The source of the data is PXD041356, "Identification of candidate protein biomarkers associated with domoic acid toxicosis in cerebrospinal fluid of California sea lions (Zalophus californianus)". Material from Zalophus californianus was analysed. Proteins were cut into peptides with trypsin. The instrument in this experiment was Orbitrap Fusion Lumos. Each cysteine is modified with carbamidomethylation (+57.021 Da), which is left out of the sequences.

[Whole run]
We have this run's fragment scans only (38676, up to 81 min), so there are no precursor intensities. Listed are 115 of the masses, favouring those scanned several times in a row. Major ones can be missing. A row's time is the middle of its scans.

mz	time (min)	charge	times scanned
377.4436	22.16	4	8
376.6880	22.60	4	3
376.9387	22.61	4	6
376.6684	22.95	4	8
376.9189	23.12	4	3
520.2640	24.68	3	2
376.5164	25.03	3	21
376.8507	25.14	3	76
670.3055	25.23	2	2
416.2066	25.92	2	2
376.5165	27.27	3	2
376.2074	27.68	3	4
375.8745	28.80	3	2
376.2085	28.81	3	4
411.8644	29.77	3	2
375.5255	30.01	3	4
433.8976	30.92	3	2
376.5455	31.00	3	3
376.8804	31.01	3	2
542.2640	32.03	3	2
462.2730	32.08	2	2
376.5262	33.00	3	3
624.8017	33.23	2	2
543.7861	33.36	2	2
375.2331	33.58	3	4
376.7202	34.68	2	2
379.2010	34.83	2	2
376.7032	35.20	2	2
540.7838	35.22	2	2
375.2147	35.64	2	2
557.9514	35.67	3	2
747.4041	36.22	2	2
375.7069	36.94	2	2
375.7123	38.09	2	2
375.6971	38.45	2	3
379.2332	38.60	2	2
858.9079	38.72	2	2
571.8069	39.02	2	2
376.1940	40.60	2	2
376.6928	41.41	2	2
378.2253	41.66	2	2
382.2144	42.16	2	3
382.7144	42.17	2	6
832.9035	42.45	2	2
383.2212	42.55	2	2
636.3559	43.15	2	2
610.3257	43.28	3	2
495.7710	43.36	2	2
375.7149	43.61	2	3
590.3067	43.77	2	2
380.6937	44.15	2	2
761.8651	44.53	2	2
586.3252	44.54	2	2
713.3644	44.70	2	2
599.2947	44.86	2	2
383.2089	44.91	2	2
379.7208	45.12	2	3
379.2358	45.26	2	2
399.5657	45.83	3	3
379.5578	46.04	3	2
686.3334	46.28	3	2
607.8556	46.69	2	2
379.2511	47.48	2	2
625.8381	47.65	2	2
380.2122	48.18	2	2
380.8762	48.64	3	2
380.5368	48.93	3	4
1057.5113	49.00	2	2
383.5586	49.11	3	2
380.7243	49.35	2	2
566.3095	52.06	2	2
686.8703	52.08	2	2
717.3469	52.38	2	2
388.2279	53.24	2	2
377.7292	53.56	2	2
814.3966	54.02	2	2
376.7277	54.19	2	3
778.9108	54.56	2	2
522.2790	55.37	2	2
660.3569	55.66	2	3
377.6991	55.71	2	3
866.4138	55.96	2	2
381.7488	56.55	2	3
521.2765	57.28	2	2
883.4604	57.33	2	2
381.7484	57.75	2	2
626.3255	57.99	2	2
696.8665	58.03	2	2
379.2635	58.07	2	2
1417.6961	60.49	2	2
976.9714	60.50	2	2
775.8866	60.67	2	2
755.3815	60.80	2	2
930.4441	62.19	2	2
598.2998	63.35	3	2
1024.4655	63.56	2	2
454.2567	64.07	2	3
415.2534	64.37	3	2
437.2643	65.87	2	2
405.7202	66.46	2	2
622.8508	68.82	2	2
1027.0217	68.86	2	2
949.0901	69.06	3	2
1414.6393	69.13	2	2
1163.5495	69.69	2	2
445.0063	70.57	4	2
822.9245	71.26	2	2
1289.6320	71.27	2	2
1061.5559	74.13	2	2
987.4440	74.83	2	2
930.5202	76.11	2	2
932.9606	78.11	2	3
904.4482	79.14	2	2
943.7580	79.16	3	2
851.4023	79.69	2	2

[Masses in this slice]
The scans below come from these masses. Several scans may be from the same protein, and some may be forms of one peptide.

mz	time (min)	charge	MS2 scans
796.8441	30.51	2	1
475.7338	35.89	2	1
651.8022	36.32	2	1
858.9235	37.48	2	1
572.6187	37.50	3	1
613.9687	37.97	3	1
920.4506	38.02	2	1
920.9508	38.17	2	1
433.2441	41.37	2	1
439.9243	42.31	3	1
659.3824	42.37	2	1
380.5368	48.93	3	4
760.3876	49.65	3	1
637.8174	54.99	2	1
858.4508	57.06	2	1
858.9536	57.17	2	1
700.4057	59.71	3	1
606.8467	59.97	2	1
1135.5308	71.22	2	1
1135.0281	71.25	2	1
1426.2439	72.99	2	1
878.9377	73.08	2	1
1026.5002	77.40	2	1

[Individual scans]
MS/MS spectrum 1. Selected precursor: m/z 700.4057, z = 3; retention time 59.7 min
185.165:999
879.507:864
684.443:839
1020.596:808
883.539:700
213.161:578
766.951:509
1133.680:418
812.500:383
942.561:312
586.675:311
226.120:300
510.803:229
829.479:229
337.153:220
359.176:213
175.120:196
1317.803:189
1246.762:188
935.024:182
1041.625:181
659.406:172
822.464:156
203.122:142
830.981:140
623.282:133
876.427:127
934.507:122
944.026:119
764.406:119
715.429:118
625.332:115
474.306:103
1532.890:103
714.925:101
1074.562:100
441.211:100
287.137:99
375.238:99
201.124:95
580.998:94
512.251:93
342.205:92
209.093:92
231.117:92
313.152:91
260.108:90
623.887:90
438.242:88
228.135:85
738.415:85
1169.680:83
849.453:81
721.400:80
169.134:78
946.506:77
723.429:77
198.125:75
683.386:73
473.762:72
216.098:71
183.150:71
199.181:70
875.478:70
Peaks accounted for: 175.120 [y1+]; 375.238 [y3+]; 474.306 [y4+]; 684.443 [y6+]; 812.500 [y7+]; 883.539 [y8+]; 1020.596 [y9+]; 510.803 [y9++]; 1133.680 [y10+]; 1246.762 [y11+]; 623.887 [y11++]; 1317.803 [y12+]; 659.406 [y12++]; 723.429 [y13++]; 1532.890 [y14+]; 766.951 [y14++]; 830.981 [y15++]; 879.507 [y16++]; 586.675 [y16+++]; 944.026 [y17++]; 213.161 [b2+]; 342.205 [b3+]; 714.925 [y13-NH3++]; 822.464 [y15-NH3++]; 935.024 [y17-H2O++]; 185.165 [a2+]; 198.125 [int. PQ-CO]; 201.124 [int. SI]; 216.098 [int. QS]; 226.120 [int. PQ]; 287.137 [int. SQA]; 313.152 [int. PQS]; 441.211 [int. PQSQ]; 512.251 [int. PQSQA]; 625.332 [int. PQSQAL]; 715.429 [y13-NH3++ M+1]
Match: LVEPQSQALLHAQPIVSIR - near certain
Protein: Amyloid-beta A4 precursor protein-binding family B member 1 isoform X1 (APBB1, A0A6J2BZN3)

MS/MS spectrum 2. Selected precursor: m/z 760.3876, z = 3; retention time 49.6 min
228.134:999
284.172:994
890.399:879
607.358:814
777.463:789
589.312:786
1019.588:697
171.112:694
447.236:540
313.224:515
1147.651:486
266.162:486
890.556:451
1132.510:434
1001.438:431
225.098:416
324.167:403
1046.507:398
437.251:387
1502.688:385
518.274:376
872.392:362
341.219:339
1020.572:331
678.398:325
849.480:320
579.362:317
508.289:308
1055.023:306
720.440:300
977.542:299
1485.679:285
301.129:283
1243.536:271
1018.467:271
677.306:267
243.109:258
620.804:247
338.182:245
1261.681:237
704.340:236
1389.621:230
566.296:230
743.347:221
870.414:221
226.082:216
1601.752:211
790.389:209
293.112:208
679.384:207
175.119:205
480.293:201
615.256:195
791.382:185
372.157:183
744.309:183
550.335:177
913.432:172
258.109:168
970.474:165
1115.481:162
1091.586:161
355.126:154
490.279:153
Peaks accounted for: 284.172 [y2+]; 447.236 [y3+]; 518.274 [y4+]; 589.312 [y5+]; 704.340 [y6+]; 890.399 [y8+]; 1018.467 [y9+]; 1132.510 [y10+]; 1389.621 [y12+]; 1502.688 [y13+]; 1601.752 [y14+]; 913.432 [y16++]; 1055.023 [y19++]; 171.112 [b2+]; 228.134 [b3+]; 341.219 [b4+]; 678.398 [b7+]; 777.463 [b8+]; 890.556 [b9+]; 1019.588 [b10+]; 1147.651 [b11+]; 1261.681 [b12+]; 266.162 [y2-H2O+]; 743.347 [y7-H2O+]; 872.392 [y8-H2O+]; 1001.438 [y9-NH3+]; 1115.481 [y10-NH3+]; 1243.536 [y11-NH3+]; 1485.679 [y13-NH3+]; 1046.507 [y19-NH3++]; 313.224 [a4+]; 225.098 [int. SH]; 243.109 [int. QN]; 258.109 [int. EQ]; 301.129 [int. YH]; 324.167 [int. SHV]; 338.182 [int. ISH]; 437.251 [int. ISHV]
Match: AVGLISHVLEQNQEGDAAYHK - near certain
Protein: LOW QUALITY PROTEIN: methylglutaconyl-CoA hydratase, mitochondrial (AUH, A0A6J2EQI6)

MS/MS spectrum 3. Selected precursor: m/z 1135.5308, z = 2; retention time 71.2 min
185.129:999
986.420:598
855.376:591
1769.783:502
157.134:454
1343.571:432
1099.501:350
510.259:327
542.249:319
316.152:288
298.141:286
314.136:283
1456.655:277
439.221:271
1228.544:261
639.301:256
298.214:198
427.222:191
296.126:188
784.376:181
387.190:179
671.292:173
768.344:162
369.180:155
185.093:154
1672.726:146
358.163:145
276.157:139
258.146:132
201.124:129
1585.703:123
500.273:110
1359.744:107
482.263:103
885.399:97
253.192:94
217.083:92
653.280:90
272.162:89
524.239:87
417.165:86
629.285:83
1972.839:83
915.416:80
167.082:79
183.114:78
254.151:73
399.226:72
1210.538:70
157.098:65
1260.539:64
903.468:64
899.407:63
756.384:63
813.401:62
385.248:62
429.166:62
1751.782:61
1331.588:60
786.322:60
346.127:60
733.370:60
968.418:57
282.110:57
Peaks accounted for: 276.157 [y2+]; 439.221 [y3+]; 510.259 [y4+]; 639.301 [y5+]; 768.344 [y6+]; 855.376 [y7+]; 986.420 [y8+]; 1099.501 [y9+]; 1228.544 [y10+]; 1343.571 [y11+]; 1456.655 [y12+]; 1585.703 [y13+]; 1672.726 [y14+]; 1769.783 [y15+]; 885.399 [y15++]; 185.129 [b2+]; 298.214 [b3+]; 385.248 [b4+]; 500.273 [b5+]; 813.401 [b8+]; 258.146 [y2-H2O+]; 1210.538 [y10-H2O+]; 1751.782 [y15-H2O+]; 482.263 [b5-H2O+]; 157.134 [a2+]; 157.098 [int. PS-CO]; 167.082 [int. PS-H2O]; 183.114 [int. LS-H2O]; 185.093 [int. PS]; 201.124 [int. LS]; 217.083 [int. SE]; 254.151 [int. ALS-H2O]; 272.162 [int. ALS]; 296.126 [int. PSE-H2O]; 298.141 [int. LSD-H2O]; 314.136 [int. PSE]; 316.152 [int. LSD]; 346.127 [int. SEE]; 358.163 [int. ELD]; 387.190 [int. ALSD]; 417.165 [int. SEEA]; 427.222 [int. PSEL]; 429.166 [int. DPSE]; 542.249 [int. PSELD]; 671.292 [int. PSELDE]
Match: IALSDPSELDELMSEEAYEK as its M+1 isotope - near certain
Protein: Glycine cleavage system H protein (LOC113930864, A0A6J2EEX0)

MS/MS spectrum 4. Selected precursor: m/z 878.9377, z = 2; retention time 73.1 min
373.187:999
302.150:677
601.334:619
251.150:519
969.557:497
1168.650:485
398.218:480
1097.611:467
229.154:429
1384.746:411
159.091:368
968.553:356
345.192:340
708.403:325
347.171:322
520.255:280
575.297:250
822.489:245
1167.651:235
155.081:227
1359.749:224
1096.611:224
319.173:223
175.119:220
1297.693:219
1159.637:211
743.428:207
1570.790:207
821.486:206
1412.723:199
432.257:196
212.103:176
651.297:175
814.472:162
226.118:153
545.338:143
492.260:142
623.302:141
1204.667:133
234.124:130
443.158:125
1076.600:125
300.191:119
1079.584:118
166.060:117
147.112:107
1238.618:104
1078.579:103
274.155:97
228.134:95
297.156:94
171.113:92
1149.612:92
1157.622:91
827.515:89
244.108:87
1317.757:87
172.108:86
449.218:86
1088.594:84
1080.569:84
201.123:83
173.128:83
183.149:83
Peaks accounted for: 175.119 [y1+]; 319.173 [y3+]; 432.257 [y4+]; 545.338 [y5+]; 708.403 [y6+]; 821.486 [y7+]; 968.553 [y8+]; 1097.611 [y9+]; 1168.650 [y10+]; 1297.693 [y11+]; 1412.723 [y12+]; 1570.790 [y14+]; 244.108 [b2+]; 302.150 [y3-NH3+]; 1079.584 [y9-H2O+]; 1080.569 [y9-NH3+]; 159.091 [Imm-W]
Match: WGTDEAQ(+0.98)FIYILGSR - very likely
Protein: Annexin (ANXA6, A0A6J2E696)

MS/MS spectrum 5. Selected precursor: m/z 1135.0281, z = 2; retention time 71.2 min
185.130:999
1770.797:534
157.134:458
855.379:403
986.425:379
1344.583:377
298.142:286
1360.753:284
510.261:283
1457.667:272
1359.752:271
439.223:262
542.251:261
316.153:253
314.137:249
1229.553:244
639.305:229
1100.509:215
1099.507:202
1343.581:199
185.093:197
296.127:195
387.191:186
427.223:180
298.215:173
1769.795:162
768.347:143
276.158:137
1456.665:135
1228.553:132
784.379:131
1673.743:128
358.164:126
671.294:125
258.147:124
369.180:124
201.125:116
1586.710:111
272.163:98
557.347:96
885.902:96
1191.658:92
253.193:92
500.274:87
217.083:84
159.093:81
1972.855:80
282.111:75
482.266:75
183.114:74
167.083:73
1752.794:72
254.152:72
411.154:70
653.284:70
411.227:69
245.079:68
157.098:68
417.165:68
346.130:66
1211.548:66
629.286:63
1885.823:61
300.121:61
Peaks accounted for: 276.158 [y2+]; 439.223 [y3+]; 510.261 [y4+]; 639.305 [y5+]; 768.347 [y6+]; 855.379 [y7+]; 986.425 [y8+]; 1099.507 [y9+]; 1228.553 [y10+]; 1343.581 [y11+]; 1456.665 [y12+]; 1769.795 [y15+]; 185.130 [b2+]; 298.215 [b3+]; 500.274 [b5+]; 258.147 [y2-H2O+]; 482.266 [b5-H2O+]; 157.134 [a2+]; 157.098 [int. PS-CO]; 167.083 [int. PS-H2O]; 183.114 [int. LS-H2O]; 185.093 [int. PS]; 201.125 [int. LS]; 217.083 [int. SE]; 245.079 [int. DE]; 254.152 [int. ALS-H2O]; 272.163 [int. ALS]; 282.111 [int. SDP-H2O]; 296.127 [int. PSE-H2O]; 298.142 [int. LSD-H2O]; 300.121 [int. SDP]; 314.137 [int. PSE]; 316.153 [int. LSD]; 346.130 [int. SEE]; 358.164 [int. ELD]; 387.191 [int. ALSD]; 417.165 [int. SEEA]; 427.223 [int. PSEL]; 542.251 [int. PSELD]; 671.294 [int. PSELDE]; 1100.509 [y9+ M+1]
Match: IALSDPSELDELMSEEAYEK - near certain
Protein: Glycine cleavage system H protein (LOC113930864, A0A6J2EEX0)

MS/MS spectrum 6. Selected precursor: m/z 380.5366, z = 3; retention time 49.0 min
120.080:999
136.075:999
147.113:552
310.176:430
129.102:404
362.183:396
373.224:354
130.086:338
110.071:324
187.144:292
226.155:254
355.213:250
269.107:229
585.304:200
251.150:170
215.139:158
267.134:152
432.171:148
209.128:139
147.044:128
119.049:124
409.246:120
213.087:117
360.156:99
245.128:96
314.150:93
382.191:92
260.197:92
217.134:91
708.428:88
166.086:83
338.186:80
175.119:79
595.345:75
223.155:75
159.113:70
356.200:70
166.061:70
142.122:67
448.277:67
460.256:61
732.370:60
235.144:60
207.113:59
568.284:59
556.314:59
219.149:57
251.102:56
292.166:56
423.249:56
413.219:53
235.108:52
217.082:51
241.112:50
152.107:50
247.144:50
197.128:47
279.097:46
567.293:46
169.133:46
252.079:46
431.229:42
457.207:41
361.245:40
Peaks accounted for: 147.113 [y1+]; 260.197 [y2+]; 361.245 [y3+]; 448.277 [y4+]; 595.345 [y5+]; 708.428 [y6+]; 423.249 [y7++]; 432.171 [b3+]; 129.102 [y1-H2O+]; 130.086 [y1-NH3+]; 382.191 [int. MHL]; 110.071 [Imm-H]; 120.080 [Imm-F]; 136.075 [Imm-Y]
Match: YMHLFSTIK - near certain
Protein: Ciliary neurotrophic factor receptor subunit alpha (CNTFR, A0A6J2F311)
Likely also present: KPFPDFVYK/3 at m/z 380.88, with 226.155 [b2+]; 310.176 [y2+]; 373.224 [b3+]; 409.246 [y3+]; 556.314 [y4+]; 585.304 [b5+]; 732.370 [b6+]

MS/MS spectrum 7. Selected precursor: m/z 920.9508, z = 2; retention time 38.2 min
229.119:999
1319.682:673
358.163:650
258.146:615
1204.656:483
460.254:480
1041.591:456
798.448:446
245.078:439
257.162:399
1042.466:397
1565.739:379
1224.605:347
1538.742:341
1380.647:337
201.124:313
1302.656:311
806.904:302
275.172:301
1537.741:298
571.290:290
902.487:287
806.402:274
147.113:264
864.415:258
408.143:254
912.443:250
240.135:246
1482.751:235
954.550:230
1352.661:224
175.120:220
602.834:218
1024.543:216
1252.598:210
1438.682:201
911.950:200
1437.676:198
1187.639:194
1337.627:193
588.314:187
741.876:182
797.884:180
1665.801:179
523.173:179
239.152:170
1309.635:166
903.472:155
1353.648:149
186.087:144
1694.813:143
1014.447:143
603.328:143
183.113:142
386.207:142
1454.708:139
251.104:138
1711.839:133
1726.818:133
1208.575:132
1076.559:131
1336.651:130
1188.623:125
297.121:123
Peaks accounted for: 147.113 [y1+]; 275.172 [y2+]; 460.254 [y4+]; 588.314 [y5+]; 798.448 [y7+]; 954.550 [y8+]; 1041.591 [y9+]; 1204.656 [y10+]; 602.834 [y10++]; 1319.682 [y11+]; 1482.751 [y12+]; 741.876 [y12++]; 806.402 [y13++]; 1726.818 [y14+]; 229.119 [b2+]; 358.163 [b3+]; 1042.466 [b8+]; 1252.598 [b10+]; 1380.647 [b11+]; 1437.676 [b12+]; 1565.739 [b13+]; 257.162 [y2-H2O+]; 258.146 [y2-NH3+]; 386.207 [y3-NH3+]; 571.290 [y5-NH3+]; 1024.543 [y9-NH3+]; 1187.639 [y10-NH3+]; 1302.656 [y11-NH3+]; 797.884 [y13-NH3++]; 201.124 [a2+]; 1224.605 [a10+]; 1352.661 [a11+]; 1537.741 [a13+]; 911.950 [precursor-NH3++]; 186.087 [int. QG]; 245.078 [int. DE]; 251.104 [int. YS]; 408.143 [int. DEY]; 523.173 [int. DEYD]; 806.904 [y13++ M+1]; 912.443 [precursor-NH3++ M+1]; 1438.682 [b12+ M+1]; 1538.742 [a13+ M+1]
Match: IDEYDYSRPIQGQQK as its M+1 isotope - near certain
Protein: Succinate dehydrogenase [ubiquinone] flavoprotein subunit, mitochondrial (SDHA, A0A6J2E1Z9)

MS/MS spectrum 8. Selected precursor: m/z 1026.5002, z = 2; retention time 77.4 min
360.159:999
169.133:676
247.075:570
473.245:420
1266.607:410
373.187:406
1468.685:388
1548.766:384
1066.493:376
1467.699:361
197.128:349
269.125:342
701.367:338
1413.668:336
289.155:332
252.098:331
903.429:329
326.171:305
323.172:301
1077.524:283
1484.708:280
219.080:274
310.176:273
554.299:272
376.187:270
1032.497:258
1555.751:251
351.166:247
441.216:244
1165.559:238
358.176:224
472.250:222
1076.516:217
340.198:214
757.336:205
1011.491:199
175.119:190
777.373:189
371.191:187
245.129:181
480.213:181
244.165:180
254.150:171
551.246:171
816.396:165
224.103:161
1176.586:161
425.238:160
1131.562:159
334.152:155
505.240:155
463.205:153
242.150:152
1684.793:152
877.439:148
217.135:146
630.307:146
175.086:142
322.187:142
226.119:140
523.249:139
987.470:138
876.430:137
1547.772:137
Peaks accounted for: 310.176 [y2+]; 441.216 [y3+]; 554.299 [y4+]; 701.367 [y5+]; 816.396 [y6+]; 903.429 [y7+]; 1066.493 [y8+]; 1165.559 [y9+]; 1266.607 [y10+]; 1413.668 [y11+]; 1484.708 [y12+]; 1555.751 [y13+]; 1684.793 [y14+]; 269.125 [b3+]; 1467.699 [y12-NH3+]; 252.098 [b3-NH3+]; 351.166 [b4-NH3+]; 480.213 [b5-NH3+]; 551.246 [b6-NH3+]; 254.150 [int. GPV]; 326.171 [int. PVE]; 371.191 [int. VEAA]; 376.187 [int. DFL]
Match: NGPVEAAFTVYSDFLMYK - near certain
Protein: Cathepsin B (CTSB, A0A6J2DGP3)

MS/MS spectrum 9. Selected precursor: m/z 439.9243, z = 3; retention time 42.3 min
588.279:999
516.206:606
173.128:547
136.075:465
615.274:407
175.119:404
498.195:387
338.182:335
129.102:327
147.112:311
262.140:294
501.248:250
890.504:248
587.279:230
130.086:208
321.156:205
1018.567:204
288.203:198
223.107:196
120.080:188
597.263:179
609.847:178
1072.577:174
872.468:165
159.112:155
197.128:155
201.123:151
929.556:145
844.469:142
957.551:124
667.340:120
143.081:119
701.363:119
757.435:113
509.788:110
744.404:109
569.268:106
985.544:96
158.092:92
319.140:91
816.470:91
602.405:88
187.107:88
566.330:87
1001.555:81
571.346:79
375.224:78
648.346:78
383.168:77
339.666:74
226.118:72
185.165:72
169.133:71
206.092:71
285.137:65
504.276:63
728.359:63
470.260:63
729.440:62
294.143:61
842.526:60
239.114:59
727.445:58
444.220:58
Peaks accounted for: 147.112 [y1+]; 262.140 [y2+]; 375.224 [y3+]; 571.346 [y5+]; 727.445 [y6+]; 890.504 [y7+]; 1018.567 [y8+]; 509.788 [y8++]; 566.330 [y9++]; 609.847 [y10++]; 187.107 [b2+]; 844.469 [b7+]; 129.102 [y1-H2O+]; 130.086 [y1-NH3+]; 159.112 [a2+]; 816.470 [a7+]; 136.075 [Imm-Y]
Match: VSLQYRPVIDK - near certain
Protein: Succinate dehydrogenase [ubiquinone] flavoprotein subunit, mitochondrial (SDHA, A0A6J2E1Z9)
Likely also present: EDRDVLSYYR/3 at m/z 439.22, with 175.119 [y1+]; 338.182 [y2+]; 501.248 [y3+]; 516.206 [b4+]; 588.279 [y4+]; 615.274 [b5+]; 701.363 [y5+]; 728.359 [b6+]

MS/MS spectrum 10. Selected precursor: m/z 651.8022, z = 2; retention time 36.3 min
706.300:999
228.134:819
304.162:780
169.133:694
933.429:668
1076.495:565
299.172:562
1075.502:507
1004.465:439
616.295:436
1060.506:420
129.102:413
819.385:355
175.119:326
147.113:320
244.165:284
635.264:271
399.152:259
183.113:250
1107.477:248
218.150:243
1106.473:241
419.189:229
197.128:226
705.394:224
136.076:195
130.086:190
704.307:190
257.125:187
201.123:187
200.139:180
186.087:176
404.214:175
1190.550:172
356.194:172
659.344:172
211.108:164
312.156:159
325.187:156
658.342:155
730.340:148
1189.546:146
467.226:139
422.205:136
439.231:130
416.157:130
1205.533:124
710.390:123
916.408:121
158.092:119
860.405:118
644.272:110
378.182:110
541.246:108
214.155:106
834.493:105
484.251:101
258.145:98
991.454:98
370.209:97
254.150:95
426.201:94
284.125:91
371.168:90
Peaks accounted for: 147.113 [y1+]; 218.150 [y2+]; 404.214 [y4+]; 616.295 [y6+]; 730.340 [y7+]; 991.454 [y9+]; 1106.473 [y10+]; 1205.533 [y11+]; 197.128 [b2+]; 312.156 [b3+]; 426.201 [b4+]; 129.102 [y1-H2O+]; 130.086 [y1-NH3+]; 200.139 [y2-H2O+]; 201.123 [y2-NH3+]; 169.133 [a2+]; 284.125 [int. PDA]; 399.152 [int. PDAD]; 1107.477 [y10+ M+1]
Match: PVDNFNPDADAK - near certain
Protein: Annexin (ANXA6, A0A6J2E696)

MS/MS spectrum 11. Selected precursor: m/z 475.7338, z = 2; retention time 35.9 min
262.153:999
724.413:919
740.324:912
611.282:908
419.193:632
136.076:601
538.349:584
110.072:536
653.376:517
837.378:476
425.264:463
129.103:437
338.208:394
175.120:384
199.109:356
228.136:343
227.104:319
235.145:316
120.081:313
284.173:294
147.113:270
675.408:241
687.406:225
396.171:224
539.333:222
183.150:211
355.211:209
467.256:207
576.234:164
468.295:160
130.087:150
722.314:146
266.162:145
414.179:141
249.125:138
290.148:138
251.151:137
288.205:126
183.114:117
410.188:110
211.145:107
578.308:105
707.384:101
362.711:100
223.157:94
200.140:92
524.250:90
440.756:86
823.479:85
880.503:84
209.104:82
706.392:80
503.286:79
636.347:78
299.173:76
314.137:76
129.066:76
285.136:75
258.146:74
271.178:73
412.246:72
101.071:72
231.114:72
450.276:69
Peaks accounted for: 175.120 [y1+]; 262.153 [y2+]; 524.250 [y4+]; 611.282 [y5+]; 740.324 [y6+]; 837.378 [y7+]; 419.193 [y7++]; 211.145 [b2+]; 722.314 [y6-H2O+]; 410.188 [y7-H2O++]; 183.150 [a2+]; 314.137 [int. PES]; 576.234 [int. PESFD]; 120.081 [Imm-F]
Match: LPESFDSR - near certain
Protein: Cathepsin B (CTSB, A0A6J2DGP3)

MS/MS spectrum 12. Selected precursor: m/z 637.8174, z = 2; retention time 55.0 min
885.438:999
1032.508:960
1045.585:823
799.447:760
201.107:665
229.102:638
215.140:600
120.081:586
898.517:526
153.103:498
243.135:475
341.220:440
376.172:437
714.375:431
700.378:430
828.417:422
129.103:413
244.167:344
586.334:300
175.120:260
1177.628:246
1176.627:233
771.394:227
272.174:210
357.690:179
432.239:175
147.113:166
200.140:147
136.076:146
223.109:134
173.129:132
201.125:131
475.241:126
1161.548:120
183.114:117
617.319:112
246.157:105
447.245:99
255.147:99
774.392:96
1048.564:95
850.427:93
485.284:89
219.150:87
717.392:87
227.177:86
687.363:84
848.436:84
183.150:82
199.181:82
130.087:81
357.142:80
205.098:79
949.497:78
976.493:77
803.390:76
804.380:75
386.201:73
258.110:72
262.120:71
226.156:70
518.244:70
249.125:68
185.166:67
Peaks accounted for: 175.120 [y1+]; 246.157 [y2+]; 432.239 [y3+]; 617.319 [y5+]; 714.375 [y6+]; 357.690 [y6++]; 771.394 [y7+]; 386.201 [y7++]; 828.417 [y8+]; 885.438 [y9+]; 1032.508 [y10+]; 1161.548 [y11+]; 243.135 [b2+]; 215.140 [a2+]; 262.120 [int. FGG]; 120.081 [Imm-F]
Match: LEFGGGPGQWAR - near certain
Protein: Neurexin-2 (NRXN2, A0A6J2BW98)

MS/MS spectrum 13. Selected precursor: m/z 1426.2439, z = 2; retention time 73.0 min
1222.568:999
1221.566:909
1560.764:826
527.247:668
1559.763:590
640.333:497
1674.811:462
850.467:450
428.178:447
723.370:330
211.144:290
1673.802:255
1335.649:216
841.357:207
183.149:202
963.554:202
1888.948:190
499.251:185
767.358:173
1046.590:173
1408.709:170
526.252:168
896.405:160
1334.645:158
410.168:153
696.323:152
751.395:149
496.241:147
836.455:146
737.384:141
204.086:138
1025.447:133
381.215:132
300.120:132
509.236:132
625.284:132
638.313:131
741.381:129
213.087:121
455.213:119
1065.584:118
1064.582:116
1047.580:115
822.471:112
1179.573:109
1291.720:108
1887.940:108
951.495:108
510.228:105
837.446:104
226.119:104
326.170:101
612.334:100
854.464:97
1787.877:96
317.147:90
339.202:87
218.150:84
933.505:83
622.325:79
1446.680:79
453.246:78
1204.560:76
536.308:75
Peaks accounted for: 218.150 [y2+]; 381.215 [y3+]; 496.241 [y4+]; 625.284 [y5+]; 696.323 [y6+]; 767.358 [y7+]; 896.405 [y8+]; 1025.447 [y9+]; 1221.566 [y11+]; 1334.645 [y12+]; 1559.763 [y14+]; 1673.802 [y15+]; 1887.940 [y17+]; 211.144 [b2+]; 536.308 [b5+]; 751.395 [b7+]; 850.467 [b8+]; 963.554 [b9+]; 1291.720 [b12+]; 1046.590 [b10-H2O+]; 1047.580 [b10-NH3+]; 183.149 [a2+]; 822.471 [a8+]; 300.120 [int. PDS]; 326.170 [int. IPD]; 339.202 [int. PQL]; 428.178 [int. PDSQ]; 453.246 [int. INPQ]; 455.213 [int. PVEE]; 526.252 [int. PVEEA]; 527.247 [int. PDSQV]; 638.313 [int. PIPDSQ]; 640.333 [int. PDSQVI]; 1222.568 [y11+ M+1]; 1335.649 [y12+ M+1]; 1560.764 [y14+ M+1]; 1674.811 [y15+ M+1]; 1888.948 [y17+ M+1]
Match: LPIPDSQVITINPQLPVEEAAEDYAK as its M+1 isotope - toss-up / LPIPDSQVITIN(+0.98)PQLPVEEAAEDYAK - long shot / LPIPDSQVITINPQ(+0.98)LPVEEAAEDYAK - long shot
Protein: 6-phosphogluconolactonase (PGLS, A0A6J2CJQ4)

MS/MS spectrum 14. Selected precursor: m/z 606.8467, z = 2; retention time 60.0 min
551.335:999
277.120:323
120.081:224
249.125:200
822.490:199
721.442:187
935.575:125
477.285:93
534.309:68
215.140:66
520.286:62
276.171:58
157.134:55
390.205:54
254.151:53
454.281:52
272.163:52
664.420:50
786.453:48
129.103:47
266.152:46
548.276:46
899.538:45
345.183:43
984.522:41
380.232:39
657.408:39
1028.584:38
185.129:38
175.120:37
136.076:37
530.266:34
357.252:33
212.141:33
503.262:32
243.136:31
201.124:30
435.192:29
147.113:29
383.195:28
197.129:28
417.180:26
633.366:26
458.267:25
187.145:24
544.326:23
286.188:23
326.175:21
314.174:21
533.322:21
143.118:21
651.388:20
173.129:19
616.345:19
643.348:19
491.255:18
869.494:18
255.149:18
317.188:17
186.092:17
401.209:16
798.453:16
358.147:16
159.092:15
Peaks accounted for: 175.120 [y1+]; 544.326 [y4+]; 657.408 [y5+]; 786.453 [y6+]; 899.538 [y7+]; 1028.584 [y8+]; 185.129 [b2+]; 314.174 [b3+]; 157.134 [a2+]
Match: ALELELQQLR - likely
Protein: Pre-B-cell leukemia transcription factor-interacting protein 1 isoform X1 (PBXIP1, A0A6J2EMG0), if the peptide is right

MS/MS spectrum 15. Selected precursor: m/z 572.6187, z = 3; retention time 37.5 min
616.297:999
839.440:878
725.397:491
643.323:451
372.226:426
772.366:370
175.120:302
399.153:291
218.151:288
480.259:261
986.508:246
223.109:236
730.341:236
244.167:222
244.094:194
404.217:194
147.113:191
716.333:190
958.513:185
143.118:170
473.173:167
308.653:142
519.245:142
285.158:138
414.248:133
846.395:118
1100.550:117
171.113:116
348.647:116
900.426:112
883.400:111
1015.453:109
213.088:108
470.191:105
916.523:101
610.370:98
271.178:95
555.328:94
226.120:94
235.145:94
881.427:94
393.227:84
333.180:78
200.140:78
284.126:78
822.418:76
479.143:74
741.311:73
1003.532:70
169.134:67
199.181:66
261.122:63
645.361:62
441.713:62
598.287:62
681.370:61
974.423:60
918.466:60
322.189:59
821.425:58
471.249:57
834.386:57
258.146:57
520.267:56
Against scan 10, this peptide measures about 413.24 Da heavier. Recurring here: scan 10's y1+, y2+, y4+, y6+ and y7+. Moved by the same mass: that scan's b2+ to 610.370 (b6+ here), b3+ to 725.397 (b7+ here), b4+ to 839.440 (b8+ here).
Peaks accounted for: 147.113 [y1+]; 218.151 [y2+]; 333.180 [y3+]; 404.217 [y4+]; 519.245 [y5+]; 616.297 [y6+]; 308.653 [y6++]; 730.341 [y7+]; 258.146 [b3+]; 414.248 [b4+]; 610.370 [b6+]; 725.397 [b7+]; 839.440 [b8+]; 986.508 [b9+]; 1100.550 [b10+]; 200.140 [y2-H2O+]; 598.287 [y6-H2O+]; 974.423 [y9-NH3+]; 821.425 [b8-H2O+]; 822.418 [b8-NH3+]; 958.513 [a9+]; 213.088 [int. PD]; 284.126 [int. PDA]; 399.153 [int. PDAD]; 470.191 [int. PDADA]
Match: GTVRPVDNFNPDADAK - near certain
Protein: Annexin (ANXA6, A0A6J2E696)

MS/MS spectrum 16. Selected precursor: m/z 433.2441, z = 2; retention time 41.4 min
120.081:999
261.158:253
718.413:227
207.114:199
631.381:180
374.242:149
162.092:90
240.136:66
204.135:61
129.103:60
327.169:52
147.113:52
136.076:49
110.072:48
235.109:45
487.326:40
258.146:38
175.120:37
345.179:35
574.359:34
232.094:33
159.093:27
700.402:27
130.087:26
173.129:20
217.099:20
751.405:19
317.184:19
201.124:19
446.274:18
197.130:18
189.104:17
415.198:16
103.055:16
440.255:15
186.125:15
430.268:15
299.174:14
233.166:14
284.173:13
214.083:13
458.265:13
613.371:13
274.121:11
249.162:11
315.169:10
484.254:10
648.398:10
Peaks accounted for: 147.113 [y1+]; 374.242 [y3+]; 631.381 [y5+]; 718.413 [y6+]; 235.109 [b2+]; 129.103 [y1-H2O+]; 130.087 [y1-NH3+]; 258.146 [y2-NH3+]; 613.371 [y5-H2O+]; 700.402 [y6-H2O+]; 217.099 [b2-H2O+]; 207.114 [a2+]; 327.169 [int. SEK-H2O]; 345.179 [int. SEK]; 120.081 [Imm-F]
Match: FSEKVQK - very likely
Protein: TRPM8 channel-associated factor 2 (TCAF2, A0A6J2BIN9)

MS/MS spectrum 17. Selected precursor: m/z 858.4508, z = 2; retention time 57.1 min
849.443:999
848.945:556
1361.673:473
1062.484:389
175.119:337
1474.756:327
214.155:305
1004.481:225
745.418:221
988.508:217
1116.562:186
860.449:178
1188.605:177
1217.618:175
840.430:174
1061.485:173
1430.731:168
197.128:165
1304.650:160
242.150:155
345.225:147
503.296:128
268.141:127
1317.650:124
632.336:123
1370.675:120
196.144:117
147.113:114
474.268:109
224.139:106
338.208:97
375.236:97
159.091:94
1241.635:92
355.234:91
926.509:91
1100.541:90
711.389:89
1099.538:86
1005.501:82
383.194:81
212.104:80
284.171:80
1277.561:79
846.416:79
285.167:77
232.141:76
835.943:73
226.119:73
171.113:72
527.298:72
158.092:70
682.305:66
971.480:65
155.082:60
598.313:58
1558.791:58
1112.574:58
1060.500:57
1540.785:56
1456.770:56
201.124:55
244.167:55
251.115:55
Peaks accounted for: 175.119 [y1+]; 375.236 [y3+]; 503.296 [y4+]; 632.336 [y5+]; 745.418 [y6+]; 860.449 [y7+]; 988.508 [y8+]; 1116.562 [y9+]; 1217.618 [y10+]; 1304.650 [y11+]; 1361.673 [y12+]; 1474.756 [y13+]; 242.150 [b2+]; 355.234 [b3+]; 971.480 [b9+]; 158.092 [y1-NH3+]; 1099.538 [y9-NH3+]; 224.139 [b2-H2O+]; 338.208 [b3-NH3+]; 214.155 [a2+]; 849.443 [precursor-H2O++]; 171.113 [int. LG]; 201.124 [int. SL]; 1100.541 [y9-NH3+ M+1]
Match: QLLGSTQQDLEQSLR - near certain
Protein: Pre-B-cell leukemia transcription factor-interacting protein 1 isoform X1 (PBXIP1, A0A6J2EMG0)

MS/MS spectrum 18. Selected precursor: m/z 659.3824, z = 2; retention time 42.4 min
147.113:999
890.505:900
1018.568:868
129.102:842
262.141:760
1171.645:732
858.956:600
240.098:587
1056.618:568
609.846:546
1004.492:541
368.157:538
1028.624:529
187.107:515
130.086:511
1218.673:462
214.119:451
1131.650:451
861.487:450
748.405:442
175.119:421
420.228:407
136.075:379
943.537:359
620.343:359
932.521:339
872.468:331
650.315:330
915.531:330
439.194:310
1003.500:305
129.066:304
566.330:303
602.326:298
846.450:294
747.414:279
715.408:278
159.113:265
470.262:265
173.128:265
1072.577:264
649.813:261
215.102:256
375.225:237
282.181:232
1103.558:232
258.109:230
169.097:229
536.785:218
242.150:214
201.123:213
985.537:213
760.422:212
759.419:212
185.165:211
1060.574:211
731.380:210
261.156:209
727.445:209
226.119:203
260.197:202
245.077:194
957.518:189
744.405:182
The same neutral mass as scan 9, at another charge and at about the same time. Recurring here: that scan's y1+, y2+, y3+, y6+, y7+, y8+, y9++ and y10++.
Peaks accounted for: 147.113 [y1+]; 262.141 [y2+]; 375.225 [y3+]; 727.445 [y6+]; 890.505 [y7+]; 1018.568 [y8+]; 1131.650 [y9+]; 566.330 [y9++]; 1218.673 [y10+]; 609.846 [y10++]; 187.107 [b2+]; 747.414 [b6+]; 943.537 [b8+]; 1056.618 [b9+]; 1171.645 [b10+]; 129.102 [y1-H2O+]; 130.086 [y1-NH3+]; 169.097 [b2-H2O+]; 282.181 [b3-H2O+]; 159.113 [a2+]; 1028.624 [a9+]; 173.128 [int. SL-CO]; 201.123 [int. SL]; 242.150 [int. LQ]; 136.075 [Imm-Y]
Match: VSLQYRPVIDK - near certain
Protein: Succinate dehydrogenase [ubiquinone] flavoprotein subunit, mitochondrial (SDHA, A0A6J2E1Z9)

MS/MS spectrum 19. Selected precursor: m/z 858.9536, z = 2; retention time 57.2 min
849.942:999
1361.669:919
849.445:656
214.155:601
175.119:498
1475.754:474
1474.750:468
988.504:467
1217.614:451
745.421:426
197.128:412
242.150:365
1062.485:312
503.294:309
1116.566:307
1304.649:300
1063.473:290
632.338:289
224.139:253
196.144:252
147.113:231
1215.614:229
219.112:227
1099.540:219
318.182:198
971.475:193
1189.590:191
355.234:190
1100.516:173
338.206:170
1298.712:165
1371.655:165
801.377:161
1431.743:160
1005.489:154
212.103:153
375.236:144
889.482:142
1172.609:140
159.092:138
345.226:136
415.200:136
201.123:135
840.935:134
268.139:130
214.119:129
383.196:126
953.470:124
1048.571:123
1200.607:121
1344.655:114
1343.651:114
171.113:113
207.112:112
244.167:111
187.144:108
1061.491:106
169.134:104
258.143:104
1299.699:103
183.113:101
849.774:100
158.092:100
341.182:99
Peaks accounted for: 175.119 [y1+]; 375.236 [y3+]; 503.294 [y4+]; 632.338 [y5+]; 745.421 [y6+]; 988.504 [y8+]; 1116.566 [y9+]; 1217.614 [y10+]; 1304.649 [y11+]; 1361.669 [y12+]; 1474.750 [y13+]; 242.150 [b2+]; 355.234 [b3+]; 971.475 [b9+]; 158.092 [y1-NH3+]; 1099.540 [y9-NH3+]; 1343.651 [y12-H2O+]; 224.139 [b2-H2O+]; 338.206 [b3-NH3+]; 953.470 [b9-H2O+]; 214.155 [a2+]; 849.445 [precursor-H2O++]; 849.942 [precursor-NH3++]; 171.113 [int. LG]; 183.113 [int. SL-H2O]; 201.123 [int. SL]; 258.143 [int. LGS]; 1344.655 [y12-H2O+ M+1]; 1475.754 [y13+ M+1]
Match: QLLGSTQQDLEQSLR as its M+1 isotope - near certain
Protein: Pre-B-cell leukemia transcription factor-interacting protein 1 isoform X1 (PBXIP1, A0A6J2EMG0)

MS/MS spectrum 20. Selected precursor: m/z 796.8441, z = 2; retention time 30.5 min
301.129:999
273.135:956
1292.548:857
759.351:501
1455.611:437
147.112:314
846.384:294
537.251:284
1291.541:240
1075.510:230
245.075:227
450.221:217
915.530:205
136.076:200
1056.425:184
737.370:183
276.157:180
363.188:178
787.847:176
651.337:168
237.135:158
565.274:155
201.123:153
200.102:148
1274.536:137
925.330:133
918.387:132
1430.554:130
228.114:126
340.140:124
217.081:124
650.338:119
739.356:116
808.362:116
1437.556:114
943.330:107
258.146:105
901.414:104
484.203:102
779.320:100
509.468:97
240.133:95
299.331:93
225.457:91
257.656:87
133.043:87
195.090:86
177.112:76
Peaks accounted for: 147.112 [y1+]; 276.157 [y2+]; 363.188 [y3+]; 450.221 [y4+]; 537.251 [y5+]; 650.338 [y6+]; 737.370 [y7+]; 1291.541 [y12+]; 301.129 [b2+]; 258.146 [y2-H2O+]; 1274.536 [y12-NH3+]; 340.140 [b3-H2O+]; 273.135 [a2+]; 201.123 [int. SL]; 217.081 [int. SE]; 133.043 [Imm-C(cam)]; 136.076 [Imm-Y]; 651.337 [y6+ M+1]; 1292.548 [y12+ M+1]
Match: HYGCSSYSLSSSEK as its M+1 isotope - near certain
Protein: Cathepsin B (CTSB, A0A6J2DGP3)

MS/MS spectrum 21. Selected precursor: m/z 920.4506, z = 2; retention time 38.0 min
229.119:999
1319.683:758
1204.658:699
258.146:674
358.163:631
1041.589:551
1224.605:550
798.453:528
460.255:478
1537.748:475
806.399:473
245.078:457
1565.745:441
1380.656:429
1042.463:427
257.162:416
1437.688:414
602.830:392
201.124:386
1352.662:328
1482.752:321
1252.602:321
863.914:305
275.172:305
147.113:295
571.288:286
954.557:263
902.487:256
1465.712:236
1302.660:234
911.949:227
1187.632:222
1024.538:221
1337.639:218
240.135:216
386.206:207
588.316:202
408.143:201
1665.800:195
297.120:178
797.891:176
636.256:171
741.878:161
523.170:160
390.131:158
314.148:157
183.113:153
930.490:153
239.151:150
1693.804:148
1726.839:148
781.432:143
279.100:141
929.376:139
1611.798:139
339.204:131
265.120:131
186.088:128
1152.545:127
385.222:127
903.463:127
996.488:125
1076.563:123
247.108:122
Peaks accounted for: 147.113 [y1+]; 275.172 [y2+]; 460.255 [y4+]; 588.316 [y5+]; 798.453 [y7+]; 954.557 [y8+]; 1041.589 [y9+]; 1204.658 [y10+]; 602.830 [y10++]; 1319.683 [y11+]; 1482.752 [y12+]; 741.878 [y12++]; 1611.798 [y13+]; 806.399 [y13++]; 1726.839 [y14+]; 863.914 [y14++]; 229.119 [b2+]; 358.163 [b3+]; 636.256 [b5+]; 1042.463 [b8+]; 1252.602 [b10+]; 1380.656 [b11+]; 1437.688 [b12+]; 1565.745 [b13+]; 1693.804 [b14+]; 257.162 [y2-H2O+]; 258.146 [y2-NH3+]; 385.222 [y3-H2O+]; 386.206 [y3-NH3+]; 571.288 [y5-NH3+]; 781.432 [y7-NH3+]; 1187.632 [y10-NH3+]; 1302.660 [y11-NH3+]; 1465.712 [y12-NH3+]; 797.891 [y13-NH3++]; 201.124 [a2+]; 1224.605 [a10+]; 1352.662 [a11+]; 1537.748 [a13+]; 1665.800 [a14+]; 911.949 [precursor-NH3++]; 186.088 [int. QG]; 245.078 [int. DE]; 279.100 [int. YD]; 314.148 [int. QGQ]; 339.204 [int. PIQ]; 390.131 [int. DEY-H2O]; 408.143 [int. DEY]; 523.170 [int. DEYD]
Match: IDEYDYSRPIQGQQK - near certain
Protein: Succinate dehydrogenase [ubiquinone] flavoprotein subunit, mitochondrial (SDHA, A0A6J2E1Z9)

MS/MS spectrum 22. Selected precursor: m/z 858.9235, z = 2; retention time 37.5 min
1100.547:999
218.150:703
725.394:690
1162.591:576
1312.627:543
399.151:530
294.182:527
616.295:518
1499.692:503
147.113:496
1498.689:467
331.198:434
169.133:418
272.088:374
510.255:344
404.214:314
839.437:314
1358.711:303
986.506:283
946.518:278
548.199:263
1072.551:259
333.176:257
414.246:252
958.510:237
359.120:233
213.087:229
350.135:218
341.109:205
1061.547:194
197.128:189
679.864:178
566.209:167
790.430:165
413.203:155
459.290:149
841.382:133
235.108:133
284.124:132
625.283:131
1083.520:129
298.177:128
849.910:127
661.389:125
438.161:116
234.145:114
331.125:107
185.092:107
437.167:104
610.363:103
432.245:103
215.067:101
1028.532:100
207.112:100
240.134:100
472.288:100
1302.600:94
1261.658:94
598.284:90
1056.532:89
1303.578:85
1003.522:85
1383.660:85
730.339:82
Peaks accounted for: 147.113 [y1+]; 218.150 [y2+]; 333.176 [y3+]; 404.214 [y4+]; 616.295 [y6+]; 730.339 [y7+]; 1302.600 [y12+]; 414.246 [b4+]; 610.363 [b6+]; 725.394 [b7+]; 839.437 [b8+]; 986.506 [b9+]; 1100.547 [b10+]; 1312.627 [b12+]; 1383.660 [b13+]; 1498.689 [b14+]; 598.284 [y6-H2O+]; 240.134 [b3-H2O+]; 1083.520 [b10-NH3+]; 958.510 [a9+]; 1072.551 [a10+]; 849.910 [precursor-NH3++]; 169.133 [int. PV-CO]; 185.092 [int. PD-CO]; 197.128 [int. PV]; 213.087 [int. PD]; 284.124 [int. PDA]; 399.151 [int. PDAD]; 1499.692 [b14+ M+1]
Match: GTVRPVDNFNPDADAK as its M+1 isotope - near certain
Protein: Annexin (ANXA6, A0A6J2E696)

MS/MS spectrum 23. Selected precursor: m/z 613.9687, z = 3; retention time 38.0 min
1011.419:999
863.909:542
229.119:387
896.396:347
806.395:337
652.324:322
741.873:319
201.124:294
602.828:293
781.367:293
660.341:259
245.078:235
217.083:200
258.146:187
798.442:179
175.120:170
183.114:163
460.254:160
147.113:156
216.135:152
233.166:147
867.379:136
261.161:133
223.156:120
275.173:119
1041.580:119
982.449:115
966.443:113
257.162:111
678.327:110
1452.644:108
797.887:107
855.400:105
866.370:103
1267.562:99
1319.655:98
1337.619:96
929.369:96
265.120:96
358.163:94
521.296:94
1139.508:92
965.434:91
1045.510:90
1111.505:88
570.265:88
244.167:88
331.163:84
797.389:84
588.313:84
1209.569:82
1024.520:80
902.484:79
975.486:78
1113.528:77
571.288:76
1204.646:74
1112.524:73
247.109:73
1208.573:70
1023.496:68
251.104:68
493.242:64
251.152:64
Same neutral mass as scan 21, at another charge and at about the same time. Recurring here: that scan's y5+, y7+, y9+, y10+, y10++, y12++, y13++ and y14++.
Peaks accounted for: 147.113 [y1+]; 275.173 [y2+]; 460.254 [y4+]; 588.313 [y5+]; 798.442 [y7+]; 1041.580 [y9+]; 521.296 [y9++]; 1204.646 [y10+]; 602.828 [y10++]; 660.341 [y11++]; 741.873 [y12++]; 806.395 [y13++]; 863.909 [y14++]; 229.119 [b2+]; 358.163 [b3+]; 1139.508 [b9+]; 257.162 [y2-H2O+]; 258.146 [y2-NH3+]; 571.288 [y5-NH3+]; 797.389 [y13-H2O++]; 797.887 [y13-NH3++]; 855.400 [y14-NH3++]; 201.124 [a2+]; 1111.505 [a9+]; 217.083 [int. DE-CO]; 245.078 [int. DE]; 251.104 [int. YS]
Match: IDEYDYSRPIQGQQK - near certain
Protein: Succinate dehydrogenase [ubiquinone] flavoprotein subunit, mitochondrial (SDHA, A0A6J2E1Z9)

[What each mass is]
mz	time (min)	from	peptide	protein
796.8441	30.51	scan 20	HYGCSSYSLSSSEK as its M+1 isotope	CTSB
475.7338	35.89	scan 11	LPESFDSR	CTSB
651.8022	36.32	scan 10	PVDNFNPDADAK	ANXA6
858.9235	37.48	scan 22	GTVRPVDNFNPDADAK as its M+1 isotope	ANXA6
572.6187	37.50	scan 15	GTVRPVDNFNPDADAK	ANXA6
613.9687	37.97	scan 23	IDEYDYSRPIQGQQK	SDHA
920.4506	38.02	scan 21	IDEYDYSRPIQGQQK	SDHA
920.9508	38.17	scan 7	IDEYDYSRPIQGQQK as its M+1 isotope	SDHA
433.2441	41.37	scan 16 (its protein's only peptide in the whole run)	FSEKVQK	TCAF2 (rests on one peptide)
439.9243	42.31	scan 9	VSLQYRPVIDK	SDHA
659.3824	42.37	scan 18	VSLQYRPVIDK	SDHA
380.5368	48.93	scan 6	YMHLFSTIK	CNTFR
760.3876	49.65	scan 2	AVGLISHVLEQNQEGDAAYHK	AUH
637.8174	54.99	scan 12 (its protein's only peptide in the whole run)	LEFGGGPGQWAR	NRXN2 (rests on one peptide)
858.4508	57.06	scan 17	QLLGSTQQDLEQSLR	PBXIP1
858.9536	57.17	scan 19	QLLGSTQQDLEQSLR as its M+1 isotope	PBXIP1
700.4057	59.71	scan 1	LVEPQSQALLHAQPIVSIR	APBB1
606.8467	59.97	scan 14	ALELELQQLR (uncertain)	PBXIP1, if the peptide is right
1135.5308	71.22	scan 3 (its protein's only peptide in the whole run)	IALSDPSELDELMSEEAYEK as its M+1 isotope	Glycine cleavage system H protein (A0A6J2EEX0) (rests on one peptide)
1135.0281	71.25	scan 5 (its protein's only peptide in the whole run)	IALSDPSELDELMSEEAYEK	Glycine cleavage system H protein (A0A6J2EEX0) (rests on one peptide)
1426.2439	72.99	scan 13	LPIPDSQVITINPQLPVEEAAEDYAK as its M+1 isotope (modification uncertain)	PGLS
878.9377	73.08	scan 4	WGTDEAQ(+0.98)FIYILGSR	ANXA6
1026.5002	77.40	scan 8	NGPVEAAFTVYSDFLMYK	CTSB

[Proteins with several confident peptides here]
- Scans 4, 10, 15 and 22: 3 peptides of Annexin (ANXA6, A0A6J2E696). These scans cover residues 192-206 and 355-370 of its 673 residues.
- Scans 7, 9, 18, 21 and 23: 2 peptides of Succinate dehydrogenase [ubiquinone] flavoprotein subunit, mitochondrial (SDHA, A0A6J2E1Z9). These scans cover residues 602-616 and 638-648 of its 665 residues.
- Scans 8, 11 and 20: 3 peptides of Cathepsin B (CTSB, A0A6J2DGP3). These scans cover residues 80-87, 224-237 and 246-263 of its 339 residues.